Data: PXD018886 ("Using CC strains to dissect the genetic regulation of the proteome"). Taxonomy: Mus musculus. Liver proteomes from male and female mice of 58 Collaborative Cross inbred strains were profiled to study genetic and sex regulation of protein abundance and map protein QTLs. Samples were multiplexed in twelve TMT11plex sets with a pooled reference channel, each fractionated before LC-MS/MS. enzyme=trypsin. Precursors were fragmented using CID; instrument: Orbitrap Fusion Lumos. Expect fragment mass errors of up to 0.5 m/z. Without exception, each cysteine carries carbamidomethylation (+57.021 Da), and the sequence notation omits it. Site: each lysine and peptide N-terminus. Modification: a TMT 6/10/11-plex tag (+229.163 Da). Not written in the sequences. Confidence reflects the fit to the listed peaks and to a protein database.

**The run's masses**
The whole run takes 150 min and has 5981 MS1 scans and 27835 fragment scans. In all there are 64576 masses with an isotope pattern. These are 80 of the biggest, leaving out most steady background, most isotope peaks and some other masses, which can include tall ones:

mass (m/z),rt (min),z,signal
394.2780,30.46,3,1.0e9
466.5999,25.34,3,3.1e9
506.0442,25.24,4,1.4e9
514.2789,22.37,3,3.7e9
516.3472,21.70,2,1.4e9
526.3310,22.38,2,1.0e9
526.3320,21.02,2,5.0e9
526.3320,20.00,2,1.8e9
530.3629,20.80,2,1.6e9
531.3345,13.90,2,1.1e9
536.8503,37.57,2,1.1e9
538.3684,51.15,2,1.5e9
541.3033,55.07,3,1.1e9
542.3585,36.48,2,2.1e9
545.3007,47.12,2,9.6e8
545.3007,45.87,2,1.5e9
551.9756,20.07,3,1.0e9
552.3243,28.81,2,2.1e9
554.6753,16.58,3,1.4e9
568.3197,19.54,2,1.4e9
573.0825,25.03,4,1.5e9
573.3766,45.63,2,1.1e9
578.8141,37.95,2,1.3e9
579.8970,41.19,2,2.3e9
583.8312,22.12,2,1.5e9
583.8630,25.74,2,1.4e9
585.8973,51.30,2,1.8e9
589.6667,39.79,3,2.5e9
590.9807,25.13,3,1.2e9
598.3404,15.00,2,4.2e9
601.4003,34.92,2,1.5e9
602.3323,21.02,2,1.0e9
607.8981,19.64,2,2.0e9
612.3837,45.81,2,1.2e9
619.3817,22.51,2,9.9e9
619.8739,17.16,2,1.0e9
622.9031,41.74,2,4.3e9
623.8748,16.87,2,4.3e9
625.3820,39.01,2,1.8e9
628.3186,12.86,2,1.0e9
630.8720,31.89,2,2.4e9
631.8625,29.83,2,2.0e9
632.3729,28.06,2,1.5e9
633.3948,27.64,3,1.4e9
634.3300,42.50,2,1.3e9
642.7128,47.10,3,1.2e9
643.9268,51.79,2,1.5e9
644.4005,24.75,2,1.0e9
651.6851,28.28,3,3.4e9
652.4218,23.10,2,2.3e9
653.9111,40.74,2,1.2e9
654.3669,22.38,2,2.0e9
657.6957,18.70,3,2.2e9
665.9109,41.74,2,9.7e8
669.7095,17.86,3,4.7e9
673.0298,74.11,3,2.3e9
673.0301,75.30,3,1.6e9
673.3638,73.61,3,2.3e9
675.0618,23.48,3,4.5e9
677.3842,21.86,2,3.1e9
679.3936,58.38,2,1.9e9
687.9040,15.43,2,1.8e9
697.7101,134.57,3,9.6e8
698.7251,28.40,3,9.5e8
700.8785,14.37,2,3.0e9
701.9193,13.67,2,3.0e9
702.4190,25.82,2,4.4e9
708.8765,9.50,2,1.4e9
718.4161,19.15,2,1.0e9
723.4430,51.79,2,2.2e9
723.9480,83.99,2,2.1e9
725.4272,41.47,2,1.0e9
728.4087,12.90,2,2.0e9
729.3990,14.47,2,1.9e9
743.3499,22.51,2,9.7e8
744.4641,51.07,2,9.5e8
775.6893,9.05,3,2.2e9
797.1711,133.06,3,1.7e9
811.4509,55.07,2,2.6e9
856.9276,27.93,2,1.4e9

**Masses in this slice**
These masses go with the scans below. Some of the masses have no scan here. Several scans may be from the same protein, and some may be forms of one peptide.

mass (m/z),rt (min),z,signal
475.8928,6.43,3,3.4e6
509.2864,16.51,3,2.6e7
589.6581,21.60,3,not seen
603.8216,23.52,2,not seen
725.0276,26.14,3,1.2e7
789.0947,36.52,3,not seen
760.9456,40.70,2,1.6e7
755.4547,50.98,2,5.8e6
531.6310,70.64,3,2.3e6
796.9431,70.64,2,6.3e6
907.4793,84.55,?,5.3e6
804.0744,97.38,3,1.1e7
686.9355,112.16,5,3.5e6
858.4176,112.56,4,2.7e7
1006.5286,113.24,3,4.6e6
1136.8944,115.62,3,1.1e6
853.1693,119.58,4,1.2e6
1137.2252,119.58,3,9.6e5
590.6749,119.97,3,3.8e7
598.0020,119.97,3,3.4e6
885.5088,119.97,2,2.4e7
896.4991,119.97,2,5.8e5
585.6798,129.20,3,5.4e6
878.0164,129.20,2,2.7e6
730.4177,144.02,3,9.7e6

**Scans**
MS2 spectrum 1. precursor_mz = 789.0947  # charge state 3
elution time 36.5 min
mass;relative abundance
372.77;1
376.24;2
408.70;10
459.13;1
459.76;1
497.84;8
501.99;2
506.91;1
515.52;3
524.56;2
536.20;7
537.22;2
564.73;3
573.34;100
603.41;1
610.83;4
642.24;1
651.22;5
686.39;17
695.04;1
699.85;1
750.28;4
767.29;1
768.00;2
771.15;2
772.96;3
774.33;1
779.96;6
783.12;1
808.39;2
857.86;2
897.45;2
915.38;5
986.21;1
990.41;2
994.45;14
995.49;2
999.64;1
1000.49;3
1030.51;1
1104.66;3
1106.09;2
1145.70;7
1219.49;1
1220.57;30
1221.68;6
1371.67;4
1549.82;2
Leading candidate: KNDTLDPEPFVDCK (99%)
Fragment ions: b3++ 408.70, y6++ 497.84, y2 536.20, y2 M+1 537.22, b6++ 573.34, y8++ 610.83, y3 651.22, b8++ 686.39, y4 750.28, b11++ 857.86, y5 897.45, b12++ 915.38, y6 994.45, b5 1030.51, b6 1145.70, y8 1220.57, y8 M+1 1221.68, b8 1371.67

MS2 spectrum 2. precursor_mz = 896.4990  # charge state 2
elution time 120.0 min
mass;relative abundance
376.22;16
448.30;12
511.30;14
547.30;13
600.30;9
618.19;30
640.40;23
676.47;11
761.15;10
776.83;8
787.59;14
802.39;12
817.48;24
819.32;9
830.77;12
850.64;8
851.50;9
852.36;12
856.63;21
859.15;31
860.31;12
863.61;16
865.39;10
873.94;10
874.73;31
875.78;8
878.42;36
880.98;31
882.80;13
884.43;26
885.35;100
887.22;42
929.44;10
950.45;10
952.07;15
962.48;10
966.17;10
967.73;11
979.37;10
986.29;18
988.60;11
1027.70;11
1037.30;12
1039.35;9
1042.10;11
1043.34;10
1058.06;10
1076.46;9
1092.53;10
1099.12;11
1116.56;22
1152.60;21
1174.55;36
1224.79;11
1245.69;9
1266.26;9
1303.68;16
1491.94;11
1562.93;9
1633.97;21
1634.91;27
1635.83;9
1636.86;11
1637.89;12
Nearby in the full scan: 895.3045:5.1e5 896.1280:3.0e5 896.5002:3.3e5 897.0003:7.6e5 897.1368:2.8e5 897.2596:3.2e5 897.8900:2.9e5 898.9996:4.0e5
Leading candidate: AFVEFLTDEIK with a sodium ion in place of a proton (+21.982 Da) (unlocalised) (90%)
Fragment ions: y1 376.22, b2 448.30, b3 547.30, y3 618.19, b4 676.47, precursor-H2O++ 887.22, y7 1116.56, b8 1174.55, y8 1245.69, b9 1303.68

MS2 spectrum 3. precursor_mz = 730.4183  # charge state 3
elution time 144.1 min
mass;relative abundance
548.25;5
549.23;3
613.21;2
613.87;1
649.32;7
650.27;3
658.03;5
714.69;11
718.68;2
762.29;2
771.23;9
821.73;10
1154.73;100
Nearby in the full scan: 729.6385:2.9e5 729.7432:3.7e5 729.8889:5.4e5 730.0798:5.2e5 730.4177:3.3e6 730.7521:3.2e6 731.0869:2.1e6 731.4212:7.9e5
Leading candidate: SVAALLAGTTEAILTPFER (60%)
Fragment ions: y4 548.25, y5 649.32, y5 M+1 650.27, b12++ 658.03, b13++ 714.69, y6 762.29, b14++ 771.23, b15++ 821.73

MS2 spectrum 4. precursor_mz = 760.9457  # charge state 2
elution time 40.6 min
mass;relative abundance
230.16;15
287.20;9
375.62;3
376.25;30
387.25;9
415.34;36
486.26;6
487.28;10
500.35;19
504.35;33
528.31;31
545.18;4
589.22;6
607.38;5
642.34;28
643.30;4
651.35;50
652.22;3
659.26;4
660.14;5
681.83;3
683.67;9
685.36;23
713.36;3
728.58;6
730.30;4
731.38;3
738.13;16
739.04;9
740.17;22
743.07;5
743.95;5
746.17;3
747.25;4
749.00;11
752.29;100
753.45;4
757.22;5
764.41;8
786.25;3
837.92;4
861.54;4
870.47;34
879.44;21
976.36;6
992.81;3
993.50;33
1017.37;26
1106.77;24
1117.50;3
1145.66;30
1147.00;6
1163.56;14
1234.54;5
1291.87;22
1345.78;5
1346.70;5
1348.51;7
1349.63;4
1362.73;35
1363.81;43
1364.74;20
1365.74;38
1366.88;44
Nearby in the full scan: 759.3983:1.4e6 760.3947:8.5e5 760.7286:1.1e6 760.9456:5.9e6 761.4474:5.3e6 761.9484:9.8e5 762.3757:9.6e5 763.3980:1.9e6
Leading candidate: GQINDIFQK (99%)
Fragment ions: b1 287.20, y1 376.25, a2 387.25, b2 415.34, y2-H2O 486.26, y2-NH3 487.28, a3 500.35, y2 504.35, b3 528.31, b4 642.34, b4 M+1 643.30, y3 651.35, y3 M+1 652.22, precursor-H2O++ 752.29, y4 764.41, y5-H2O 861.54, b6 870.47, y5 879.44, y6 993.50, y7 1106.77, b8 1145.66, y8 1234.54

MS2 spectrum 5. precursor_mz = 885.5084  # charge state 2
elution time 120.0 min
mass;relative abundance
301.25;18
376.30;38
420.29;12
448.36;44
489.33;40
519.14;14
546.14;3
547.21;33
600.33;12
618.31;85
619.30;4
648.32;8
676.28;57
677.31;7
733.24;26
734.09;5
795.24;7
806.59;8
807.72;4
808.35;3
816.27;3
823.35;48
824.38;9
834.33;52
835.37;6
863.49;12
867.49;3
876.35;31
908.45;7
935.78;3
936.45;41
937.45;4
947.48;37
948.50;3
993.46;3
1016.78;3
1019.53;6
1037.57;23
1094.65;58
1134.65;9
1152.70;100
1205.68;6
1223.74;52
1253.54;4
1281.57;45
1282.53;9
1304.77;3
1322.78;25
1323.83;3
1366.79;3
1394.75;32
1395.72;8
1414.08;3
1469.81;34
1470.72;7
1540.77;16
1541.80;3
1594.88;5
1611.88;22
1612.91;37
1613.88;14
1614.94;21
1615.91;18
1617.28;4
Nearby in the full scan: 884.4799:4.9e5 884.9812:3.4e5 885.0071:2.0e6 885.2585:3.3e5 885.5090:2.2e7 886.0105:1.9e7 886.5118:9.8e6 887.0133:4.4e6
Against scan 2, this peptide measures about 21.98 Da lighter. The peaks in common include that scan's b2, b3, b4, y1 and y3. Shifted by that mass: that scan's b8 to 1152.70, b9 to 1281.57, y7 to 1094.65, y8 to 1223.74.
Leading candidate: AFVEFLTDEIK (99%)
Fragment ions: b1 301.25, y1 376.30, a2 420.29, b2 448.36, y2 489.33, a3 519.14, b3 547.21, y3-H2O 600.33, y3 618.31, y3 M+1 619.30, a4 648.32, b4 676.28, b4 M+1 677.31, y4 733.24, y4 M+1 734.09, b5 823.35, b5 M+1 824.38, y5 834.33, y5 M+1 835.37, precursor-H2O++ 876.35, a6 908.45, b6 936.45, b6 M+1 937.45, y6 947.48, y6 M+1 948.50, b7-H2O 1019.53, b7 1037.57, y7 1094.65, b8-H2O 1134.65, b8 1152.70, y8-H2O 1205.68, y8 1223.74, b9 1281.57, b9 M+1 1282.53, y9-H2O 1304.77, y9 1322.78, y9 M+1 1323.83, a10 1366.79, b10 1394.75, b10 M+1 1395.72, y10 1469.81, y10 M+1 1470.72

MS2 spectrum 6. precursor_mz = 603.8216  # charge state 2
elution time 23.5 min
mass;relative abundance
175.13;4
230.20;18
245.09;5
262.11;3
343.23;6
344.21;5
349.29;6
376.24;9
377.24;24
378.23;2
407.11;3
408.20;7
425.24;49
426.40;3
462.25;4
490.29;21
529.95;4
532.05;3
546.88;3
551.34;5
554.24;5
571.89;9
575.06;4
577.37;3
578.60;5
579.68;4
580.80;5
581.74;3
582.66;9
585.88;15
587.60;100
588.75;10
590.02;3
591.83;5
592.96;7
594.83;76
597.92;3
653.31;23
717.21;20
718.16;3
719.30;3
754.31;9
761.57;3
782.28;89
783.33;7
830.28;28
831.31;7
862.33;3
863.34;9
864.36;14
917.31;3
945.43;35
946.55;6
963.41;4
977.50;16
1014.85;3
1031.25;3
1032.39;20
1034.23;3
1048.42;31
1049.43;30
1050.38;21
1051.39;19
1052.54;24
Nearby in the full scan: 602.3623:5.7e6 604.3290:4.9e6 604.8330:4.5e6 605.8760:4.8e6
Leading candidate: FLYEYSR (99%)
Fragment ions: y1 175.13, y2-NH3 245.09, y2 262.11, a1 349.29, b1 377.24, b1 M+1 378.23, y3-NH3 408.20, y3 425.24, y3 M+1 426.40, a2 462.25, b2 490.29, y4 554.24, precursor-H2O++ 594.83, b3 653.31, y5 717.21, y5 M+1 718.16, a4 754.31, b4 782.28, b4 M+1 783.33, y6 830.28, y6 M+1 831.31, b5 945.43, b5 M+1 946.55, b6 1032.39

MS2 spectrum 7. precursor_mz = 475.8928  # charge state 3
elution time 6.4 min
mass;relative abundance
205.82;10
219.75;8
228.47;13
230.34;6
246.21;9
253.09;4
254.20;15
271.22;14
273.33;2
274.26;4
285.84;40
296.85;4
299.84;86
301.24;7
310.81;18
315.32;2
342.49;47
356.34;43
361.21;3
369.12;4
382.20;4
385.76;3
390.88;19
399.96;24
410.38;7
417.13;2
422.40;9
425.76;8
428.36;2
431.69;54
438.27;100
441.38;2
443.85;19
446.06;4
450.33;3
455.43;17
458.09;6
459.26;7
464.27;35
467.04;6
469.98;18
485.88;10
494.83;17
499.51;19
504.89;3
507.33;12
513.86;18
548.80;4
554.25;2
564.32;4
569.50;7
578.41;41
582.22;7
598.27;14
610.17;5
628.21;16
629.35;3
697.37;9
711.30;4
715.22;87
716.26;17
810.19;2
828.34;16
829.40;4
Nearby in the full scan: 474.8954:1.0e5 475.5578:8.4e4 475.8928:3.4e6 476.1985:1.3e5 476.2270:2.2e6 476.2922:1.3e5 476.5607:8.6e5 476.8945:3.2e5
Leading candidate: AHCLSEVEHD (99%)
Fragment ions: y2-H2O 253.09, y2 271.22, b3++ 299.84, b1 301.24, b4++ 356.34, y3-H2O 382.20, b5-H2O++ 390.88, b9+++ 431.69, b2 438.27, b6-H2O++ 455.43, b6++ 464.27, precursor-H2O+++ 469.98, y8-H2O++ 485.88, y8++ 494.83, b7++ 513.86, b8++ 578.41, b3 598.27, y5-H2O 610.17, y5 628.21, y5 M+1 629.35, b4 711.30, y6 715.22, y6 M+1 716.26, y7 828.34, y7 M+1 829.40

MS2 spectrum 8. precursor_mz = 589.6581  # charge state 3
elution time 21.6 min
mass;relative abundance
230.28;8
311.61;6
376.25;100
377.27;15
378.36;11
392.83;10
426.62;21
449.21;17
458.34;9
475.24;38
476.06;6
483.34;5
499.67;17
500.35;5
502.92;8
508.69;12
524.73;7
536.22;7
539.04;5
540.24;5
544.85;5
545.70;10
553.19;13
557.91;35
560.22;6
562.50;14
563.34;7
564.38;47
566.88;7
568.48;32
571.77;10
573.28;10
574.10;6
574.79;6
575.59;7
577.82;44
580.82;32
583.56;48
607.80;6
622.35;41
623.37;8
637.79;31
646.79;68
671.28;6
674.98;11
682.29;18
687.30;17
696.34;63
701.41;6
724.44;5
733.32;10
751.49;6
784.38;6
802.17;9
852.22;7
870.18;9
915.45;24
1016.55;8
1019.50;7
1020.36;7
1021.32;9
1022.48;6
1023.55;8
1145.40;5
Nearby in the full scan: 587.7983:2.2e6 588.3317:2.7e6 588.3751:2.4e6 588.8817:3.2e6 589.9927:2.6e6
Leading candidate: VDQETLTEM(ox)VK (99%)
Fragment ions: y1 376.25, y1 M+1 377.27, b5-H2O++ 392.83, y5++ 426.62, b6-H2O++ 449.21, b6++ or y2-NH3 458.34, y2 475.24, y2 M+1 476.06, y6++ 483.34, b7-H2O++ 499.67, b7++ 508.69, b8-H2O++ 564.38, b8++ 573.28, precursor-H2O+++ 583.56, y3 622.35, y3 M+1 623.37, b9-H2O++ 637.79, b9++ 646.79, b10-H2O++ 687.30, b10++ 696.34, b4 701.41, y4-H2O 733.32, y4 751.49, b5-H2O 784.38, b5 802.17, b6 915.45, b7 1016.55, b8 1145.40

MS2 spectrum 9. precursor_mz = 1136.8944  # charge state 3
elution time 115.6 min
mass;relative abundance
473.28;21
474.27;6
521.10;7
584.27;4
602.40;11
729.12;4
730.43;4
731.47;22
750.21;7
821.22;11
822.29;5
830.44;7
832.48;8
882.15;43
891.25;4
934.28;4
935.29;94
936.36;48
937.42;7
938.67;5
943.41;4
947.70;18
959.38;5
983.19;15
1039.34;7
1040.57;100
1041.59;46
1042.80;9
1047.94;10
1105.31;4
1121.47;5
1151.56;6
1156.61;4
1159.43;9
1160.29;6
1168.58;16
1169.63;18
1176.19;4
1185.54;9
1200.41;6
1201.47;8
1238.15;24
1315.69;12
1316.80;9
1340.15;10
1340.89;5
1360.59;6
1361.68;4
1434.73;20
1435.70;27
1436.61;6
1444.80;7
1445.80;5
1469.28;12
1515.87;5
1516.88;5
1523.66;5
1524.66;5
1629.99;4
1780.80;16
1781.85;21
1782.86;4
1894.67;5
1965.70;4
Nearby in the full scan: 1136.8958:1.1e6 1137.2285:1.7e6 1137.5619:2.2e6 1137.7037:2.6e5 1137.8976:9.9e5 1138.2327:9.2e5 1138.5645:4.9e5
Leading candidate: CCAEANPPACYGTVLAEFQPLVEEPK (99%)
Fragment ions: y2 473.28, y2 M+1 474.27, y3-H2O 584.27, y3 602.40, y4 731.47, b4 750.21, b5 821.22, b5 M+1 822.29, y5 830.44, b13-H2O++ 832.48, b14-H2O++ 882.15, b6 935.29, b6 M+1 936.36, b15++ 947.70, b16++ 983.19, y7 1040.57, y7 M+1 1041.59, b17++ 1047.94, y17++ 1105.31, y8-NH3 1151.56, y8 1168.58, b19-H2O++ 1176.19, b9 1200.41, y20++ 1238.15, y9 1315.69, y9 M+1 1316.80, b10 1360.59, b10 M+1 1361.68, y10 1444.80, y10 M+1 1445.80, y11 1515.87, y11 M+1 1516.88, b11 1523.66, b11 M+1 1524.66, b14 1780.80, b14 M+1 1781.85

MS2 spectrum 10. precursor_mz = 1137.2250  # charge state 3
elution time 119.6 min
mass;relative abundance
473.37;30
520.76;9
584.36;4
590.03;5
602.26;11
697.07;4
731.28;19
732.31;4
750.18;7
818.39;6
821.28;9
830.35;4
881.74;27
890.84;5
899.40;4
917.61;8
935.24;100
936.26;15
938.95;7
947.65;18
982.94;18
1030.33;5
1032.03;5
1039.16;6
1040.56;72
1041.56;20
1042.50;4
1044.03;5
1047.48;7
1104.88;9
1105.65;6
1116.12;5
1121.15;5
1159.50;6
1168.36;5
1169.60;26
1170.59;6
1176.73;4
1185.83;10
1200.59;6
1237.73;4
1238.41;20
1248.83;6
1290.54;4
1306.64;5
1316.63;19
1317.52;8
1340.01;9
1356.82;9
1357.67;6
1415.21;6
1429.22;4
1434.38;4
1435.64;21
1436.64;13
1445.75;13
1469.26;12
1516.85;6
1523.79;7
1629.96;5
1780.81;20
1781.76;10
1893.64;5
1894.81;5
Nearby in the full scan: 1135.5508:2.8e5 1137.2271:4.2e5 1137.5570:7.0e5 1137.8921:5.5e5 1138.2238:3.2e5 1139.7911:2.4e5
Relative to scan 9, this peptide measures about 0.99 Da heavier. The peaks in common include scan 9's b16++, b17++, y2, y3, y4, y5, y7 and y20++.
Leading candidate: CCAEANPPACYGTVLAEFQ(deam)PLVEEPK (99%)
Fragment ions: y2 473.37, y7++ 520.76, y3-H2O 584.36, y3 602.26, y4 731.28, b4 750.18, b5 821.28, y5 830.35, b14-H2O++ 881.74, b14++ 890.84, b6 935.24, b6 M+1 936.26, b15++ 947.65, b16++ 982.94, y7 1040.56, y7 M+1 1041.56, b17++ 1047.48, b18++ 1121.15, y8 1169.60, y8 M+1 1170.59, b19++ 1185.83, b9 1200.59, y20++ 1238.41, b21++ 1290.54, y9 1316.63, y9 M+1 1317.52, b22++ 1340.01, y10 1445.75, b24++ 1469.26, y11 1516.85, y12 1629.96, b14 1780.81, b14 M+1 1781.76, b15 1893.64, b15 M+1 1894.81

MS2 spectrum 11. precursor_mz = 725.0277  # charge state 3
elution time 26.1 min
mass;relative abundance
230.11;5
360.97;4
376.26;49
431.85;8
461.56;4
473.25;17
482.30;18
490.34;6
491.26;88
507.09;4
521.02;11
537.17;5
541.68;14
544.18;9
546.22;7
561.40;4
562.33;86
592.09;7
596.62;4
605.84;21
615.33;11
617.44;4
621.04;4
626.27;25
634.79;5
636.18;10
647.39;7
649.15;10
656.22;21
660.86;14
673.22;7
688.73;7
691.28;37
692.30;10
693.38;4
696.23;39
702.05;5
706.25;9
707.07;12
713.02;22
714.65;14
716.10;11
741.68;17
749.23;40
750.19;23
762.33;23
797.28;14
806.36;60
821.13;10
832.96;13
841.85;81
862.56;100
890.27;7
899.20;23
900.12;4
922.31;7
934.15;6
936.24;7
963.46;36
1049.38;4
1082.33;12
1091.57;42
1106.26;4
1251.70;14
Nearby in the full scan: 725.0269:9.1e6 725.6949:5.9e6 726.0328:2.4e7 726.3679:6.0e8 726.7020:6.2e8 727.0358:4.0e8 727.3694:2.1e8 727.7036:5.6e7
Leading candidate: YNEILTQCCAEADK (99%)
Fragment ions: y1 376.26, b5++ 431.85, y2-H2O 473.25, b6++ 482.30, b2-NH3 490.34, y2 491.26, b2 507.09, b7-H2O++ 537.17, y7++ 541.68, y3-H2O 544.18, b7++ 546.22, y3 562.33, y8++ 605.84, b8-H2O++ 617.44, b8++ 626.27, b3 636.18, y9-H2O++ 647.39, y9++ 656.22, y4-H2O 673.22, y4 691.28, y4 M+1 692.30, b9++ 706.25, y10++ 713.02, b10++ 741.68, b4 749.23, b4 M+1 750.19, y5 762.33, b11-H2O++ 797.28, b11++ 806.36, b12-H2O++ 832.96, b12++ 841.85, b5 862.56, b13++ 899.20, y6 922.31, b6 963.46, y7 1082.33, b7 1091.57, b8 1251.70

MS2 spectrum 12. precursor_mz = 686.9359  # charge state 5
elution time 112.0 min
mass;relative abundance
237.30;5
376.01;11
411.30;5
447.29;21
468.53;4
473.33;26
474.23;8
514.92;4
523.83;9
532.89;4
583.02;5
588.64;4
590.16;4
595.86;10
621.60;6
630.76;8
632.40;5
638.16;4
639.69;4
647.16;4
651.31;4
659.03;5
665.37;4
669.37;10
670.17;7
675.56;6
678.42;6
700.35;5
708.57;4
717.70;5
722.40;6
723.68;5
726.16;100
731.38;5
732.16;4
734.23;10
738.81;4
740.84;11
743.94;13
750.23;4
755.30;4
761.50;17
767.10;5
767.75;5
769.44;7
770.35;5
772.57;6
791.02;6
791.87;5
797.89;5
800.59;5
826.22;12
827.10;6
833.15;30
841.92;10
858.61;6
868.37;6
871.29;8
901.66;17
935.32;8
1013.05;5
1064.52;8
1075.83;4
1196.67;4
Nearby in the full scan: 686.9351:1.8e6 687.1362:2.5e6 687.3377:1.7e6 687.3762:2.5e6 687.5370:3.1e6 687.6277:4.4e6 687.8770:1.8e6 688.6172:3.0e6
Leading candidate: CCAEANPPACYGTVLAEFQPLVEEPK with a sodium ion in place of a proton (+21.982 Da); the site is not settled (40%)
Fragment ions: y1 or b4++ 376.01, y2 473.33, y2 M+1 474.23, y8++ 595.86, y9++ 669.37, y10++ 734.23, b4 750.23, y12++ 826.22, b6 935.32

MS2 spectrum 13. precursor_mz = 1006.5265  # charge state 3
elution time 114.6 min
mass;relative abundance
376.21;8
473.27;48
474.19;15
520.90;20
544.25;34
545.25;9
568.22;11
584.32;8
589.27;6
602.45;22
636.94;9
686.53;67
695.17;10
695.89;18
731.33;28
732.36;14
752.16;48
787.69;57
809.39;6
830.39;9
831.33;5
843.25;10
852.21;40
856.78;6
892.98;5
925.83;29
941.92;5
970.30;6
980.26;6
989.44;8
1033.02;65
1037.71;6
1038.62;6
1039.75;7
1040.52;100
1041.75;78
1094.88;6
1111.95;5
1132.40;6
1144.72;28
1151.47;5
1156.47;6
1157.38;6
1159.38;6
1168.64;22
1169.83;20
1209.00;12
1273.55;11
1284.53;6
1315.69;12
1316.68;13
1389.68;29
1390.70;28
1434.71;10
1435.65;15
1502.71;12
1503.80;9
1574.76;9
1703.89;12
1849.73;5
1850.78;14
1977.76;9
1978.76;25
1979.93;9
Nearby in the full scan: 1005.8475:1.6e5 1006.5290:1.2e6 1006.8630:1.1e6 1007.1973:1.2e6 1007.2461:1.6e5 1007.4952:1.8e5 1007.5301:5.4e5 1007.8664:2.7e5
Compared with scan 9, the neutral mass is about 391.10 Da lighter. The peaks in common include scan 9's y2, y3, y4, y5, y7, y8 and y9. Moved by the same mass, divided by the ion's charge: scan 9's b6 to 544.25 (b3 here), b9 to 809.39 (b6 here), b11 to 1132.40 (b8 here), b14 to 1389.68 (b11 here), b15++ to 752.16 (b12++ here).
Leading candidate: EANPPACYGTVLAEFQPLVEEPK (99%)
Fragment ions: y1 376.21, y2 473.27, y2 M+1 474.19, y7++ 520.90, b3 544.25, b3 M+1 545.25, y3-H2O 584.32, y3 602.45, b11-H2O++ 686.53, b11++ 695.17, y4 731.33, y4 M+1 732.36, b12++ 752.16, b13++ 787.69, b6 809.39, y5 830.39, y5 M+1 831.33, b14++ 852.21, b15++ 925.83, b16++ 989.44, y7 1040.52, b8 1132.40, y8 1168.64, y8 M+1 1169.83, b20++ 1209.00, b10-NH3 or b21++ 1273.55, y9 1315.69, b11 1389.68, b11 M+1 1390.70, b12 1502.71, b12 M+1 1503.80, b15 1849.73

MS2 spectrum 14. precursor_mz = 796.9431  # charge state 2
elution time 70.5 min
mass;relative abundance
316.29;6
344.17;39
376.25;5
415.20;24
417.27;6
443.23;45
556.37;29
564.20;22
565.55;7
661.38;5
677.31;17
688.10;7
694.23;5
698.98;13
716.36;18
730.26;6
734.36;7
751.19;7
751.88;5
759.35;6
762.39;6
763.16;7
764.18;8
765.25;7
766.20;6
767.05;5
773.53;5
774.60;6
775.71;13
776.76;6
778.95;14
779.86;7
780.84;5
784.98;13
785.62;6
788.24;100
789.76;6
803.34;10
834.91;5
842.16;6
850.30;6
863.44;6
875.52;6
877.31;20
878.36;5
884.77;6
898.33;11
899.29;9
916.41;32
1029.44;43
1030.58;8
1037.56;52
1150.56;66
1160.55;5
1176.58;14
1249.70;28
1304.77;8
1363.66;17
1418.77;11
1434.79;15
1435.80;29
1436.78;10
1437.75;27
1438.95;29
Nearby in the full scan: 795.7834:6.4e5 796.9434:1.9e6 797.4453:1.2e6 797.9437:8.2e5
Leading candidate: NVICSIIFQNR (99%)
Fragment ions: a1 316.29, b1 344.17, a2 415.20, y3 417.27, b2 443.23, b3 556.37, y4 564.20, y5 677.31, b4 716.36, precursor-H2O++ 788.24, b5 803.34, y7 877.31, y7 M+1 878.36, b6 916.41, b7 1029.44, b7 M+1 1030.58, y8 1037.56, y9 1150.56, b8 1176.58, y10 1249.70, b9 1304.77, b10 1418.77

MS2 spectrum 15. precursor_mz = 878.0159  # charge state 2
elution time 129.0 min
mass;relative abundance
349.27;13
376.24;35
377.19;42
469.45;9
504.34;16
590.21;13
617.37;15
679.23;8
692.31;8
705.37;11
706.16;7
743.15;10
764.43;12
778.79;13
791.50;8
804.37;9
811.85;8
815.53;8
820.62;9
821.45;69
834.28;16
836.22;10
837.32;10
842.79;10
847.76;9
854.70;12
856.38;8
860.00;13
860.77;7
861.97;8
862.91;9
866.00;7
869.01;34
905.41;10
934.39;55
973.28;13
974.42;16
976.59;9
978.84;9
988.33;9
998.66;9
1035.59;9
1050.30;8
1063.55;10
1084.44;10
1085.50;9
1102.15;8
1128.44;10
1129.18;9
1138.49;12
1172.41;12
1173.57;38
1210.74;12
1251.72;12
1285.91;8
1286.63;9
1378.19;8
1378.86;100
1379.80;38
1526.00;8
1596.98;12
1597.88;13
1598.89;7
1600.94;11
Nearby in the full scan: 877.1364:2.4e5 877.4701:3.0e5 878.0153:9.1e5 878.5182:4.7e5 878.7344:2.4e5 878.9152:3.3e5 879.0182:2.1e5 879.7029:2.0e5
Leading candidate: FPAFELGFLQK (99%)
Fragment ions: a1 349.27, y1 376.24, b1 377.19, y2 504.34, y3 617.37, b4 692.31, y4 764.43, y5-NH3 or b5-NH3 804.37, y5 821.45, precursor-H2O++ 869.01, y6 or b6 934.39, y7 1063.55, b8 1138.49, y8 1210.74, b9 1251.72, y10 1378.86

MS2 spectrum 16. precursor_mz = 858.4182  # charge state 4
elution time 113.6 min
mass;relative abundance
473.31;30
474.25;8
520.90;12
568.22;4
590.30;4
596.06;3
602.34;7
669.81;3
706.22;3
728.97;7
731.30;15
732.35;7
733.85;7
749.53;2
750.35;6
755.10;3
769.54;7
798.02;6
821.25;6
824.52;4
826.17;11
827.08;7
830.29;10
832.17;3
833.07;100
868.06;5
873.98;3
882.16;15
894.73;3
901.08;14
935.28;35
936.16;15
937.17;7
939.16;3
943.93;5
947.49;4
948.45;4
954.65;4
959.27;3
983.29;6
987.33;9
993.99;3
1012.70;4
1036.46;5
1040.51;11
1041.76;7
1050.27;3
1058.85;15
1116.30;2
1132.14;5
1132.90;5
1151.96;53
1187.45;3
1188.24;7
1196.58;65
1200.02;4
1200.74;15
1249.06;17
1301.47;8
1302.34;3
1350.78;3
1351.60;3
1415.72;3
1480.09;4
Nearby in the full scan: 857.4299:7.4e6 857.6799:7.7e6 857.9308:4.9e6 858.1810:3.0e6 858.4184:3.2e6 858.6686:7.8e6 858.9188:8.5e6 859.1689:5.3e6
Leading candidate: unidentified

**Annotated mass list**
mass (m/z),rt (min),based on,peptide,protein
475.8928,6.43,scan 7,AHCLSEVEHD,Alb
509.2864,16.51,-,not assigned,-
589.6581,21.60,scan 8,VDQETLTEM(ox)VK,Lancl2
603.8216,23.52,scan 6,FLYEYSR,Alb (or a close relative)
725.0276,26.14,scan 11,YNEILTQCCAEADK,Alb
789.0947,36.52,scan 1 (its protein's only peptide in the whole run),KNDTLDPEPFVDCK,Crebbp (rests on one peptide)
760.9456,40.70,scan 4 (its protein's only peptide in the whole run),GQINDIFQK,Angptl3 (rests on one peptide)
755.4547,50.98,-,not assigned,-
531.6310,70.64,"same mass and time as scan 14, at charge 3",NVICSIIFQNR,Cyp2c29
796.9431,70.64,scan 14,NVICSIIFQNR,Cyp2c29
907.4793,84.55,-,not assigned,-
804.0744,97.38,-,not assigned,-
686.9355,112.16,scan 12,"CCAEANPPACYGTVLAEFQPLVEEPK and a sodium ion in place of a proton (+21.982 Da), position not fixed by the fragments (only a guess)","Alb, if the peptide is right"
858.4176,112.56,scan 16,not assigned,-
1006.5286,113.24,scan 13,EANPPACYGTVLAEFQPLVEEPK,Alb
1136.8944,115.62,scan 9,CCAEANPPACYGTVLAEFQPLVEEPK,Alb
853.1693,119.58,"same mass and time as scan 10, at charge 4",CCAEANPPACYGTVLAEFQ(deam)PLVEEPK,Alb
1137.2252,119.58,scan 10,CCAEANPPACYGTVLAEFQ(deam)PLVEEPK,Alb
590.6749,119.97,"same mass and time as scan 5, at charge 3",AFVEFLTDEIK,C1qbp
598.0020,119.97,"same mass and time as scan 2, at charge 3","AFVEFLTDEIK plus a sodium ion in place of a proton (+21.982 Da), site not determined",C1qbp
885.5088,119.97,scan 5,AFVEFLTDEIK,C1qbp
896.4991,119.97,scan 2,"AFVEFLTDEIK and a sodium ion in place of a proton (+21.982 Da), position not fixed by the fragments",C1qbp
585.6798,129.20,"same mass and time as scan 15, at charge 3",FPAFELGFLQK,Lancl2
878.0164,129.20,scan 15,FPAFELGFLQK,Lancl2
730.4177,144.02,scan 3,SVAALLAGTTEAILTPFER (uncertain),"Slc25a51, if the peptide is right"

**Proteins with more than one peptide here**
- Scans 6, 7, 9, 10, 11 and 13: 5 peptides of Albumin (Alb, P07724). These scans cover residues 185-198, 311-320, 354-360 and 384-409 of its 608 residues. 1 of the peptides could also come from a close relative. Scan 12 may belong here too.
- Scans 8 and 15: 2 peptides of LanC-like protein 2 (Lancl2, Q9JJK2). These scans cover residues 280-290 and 439-449 of its 450 residues.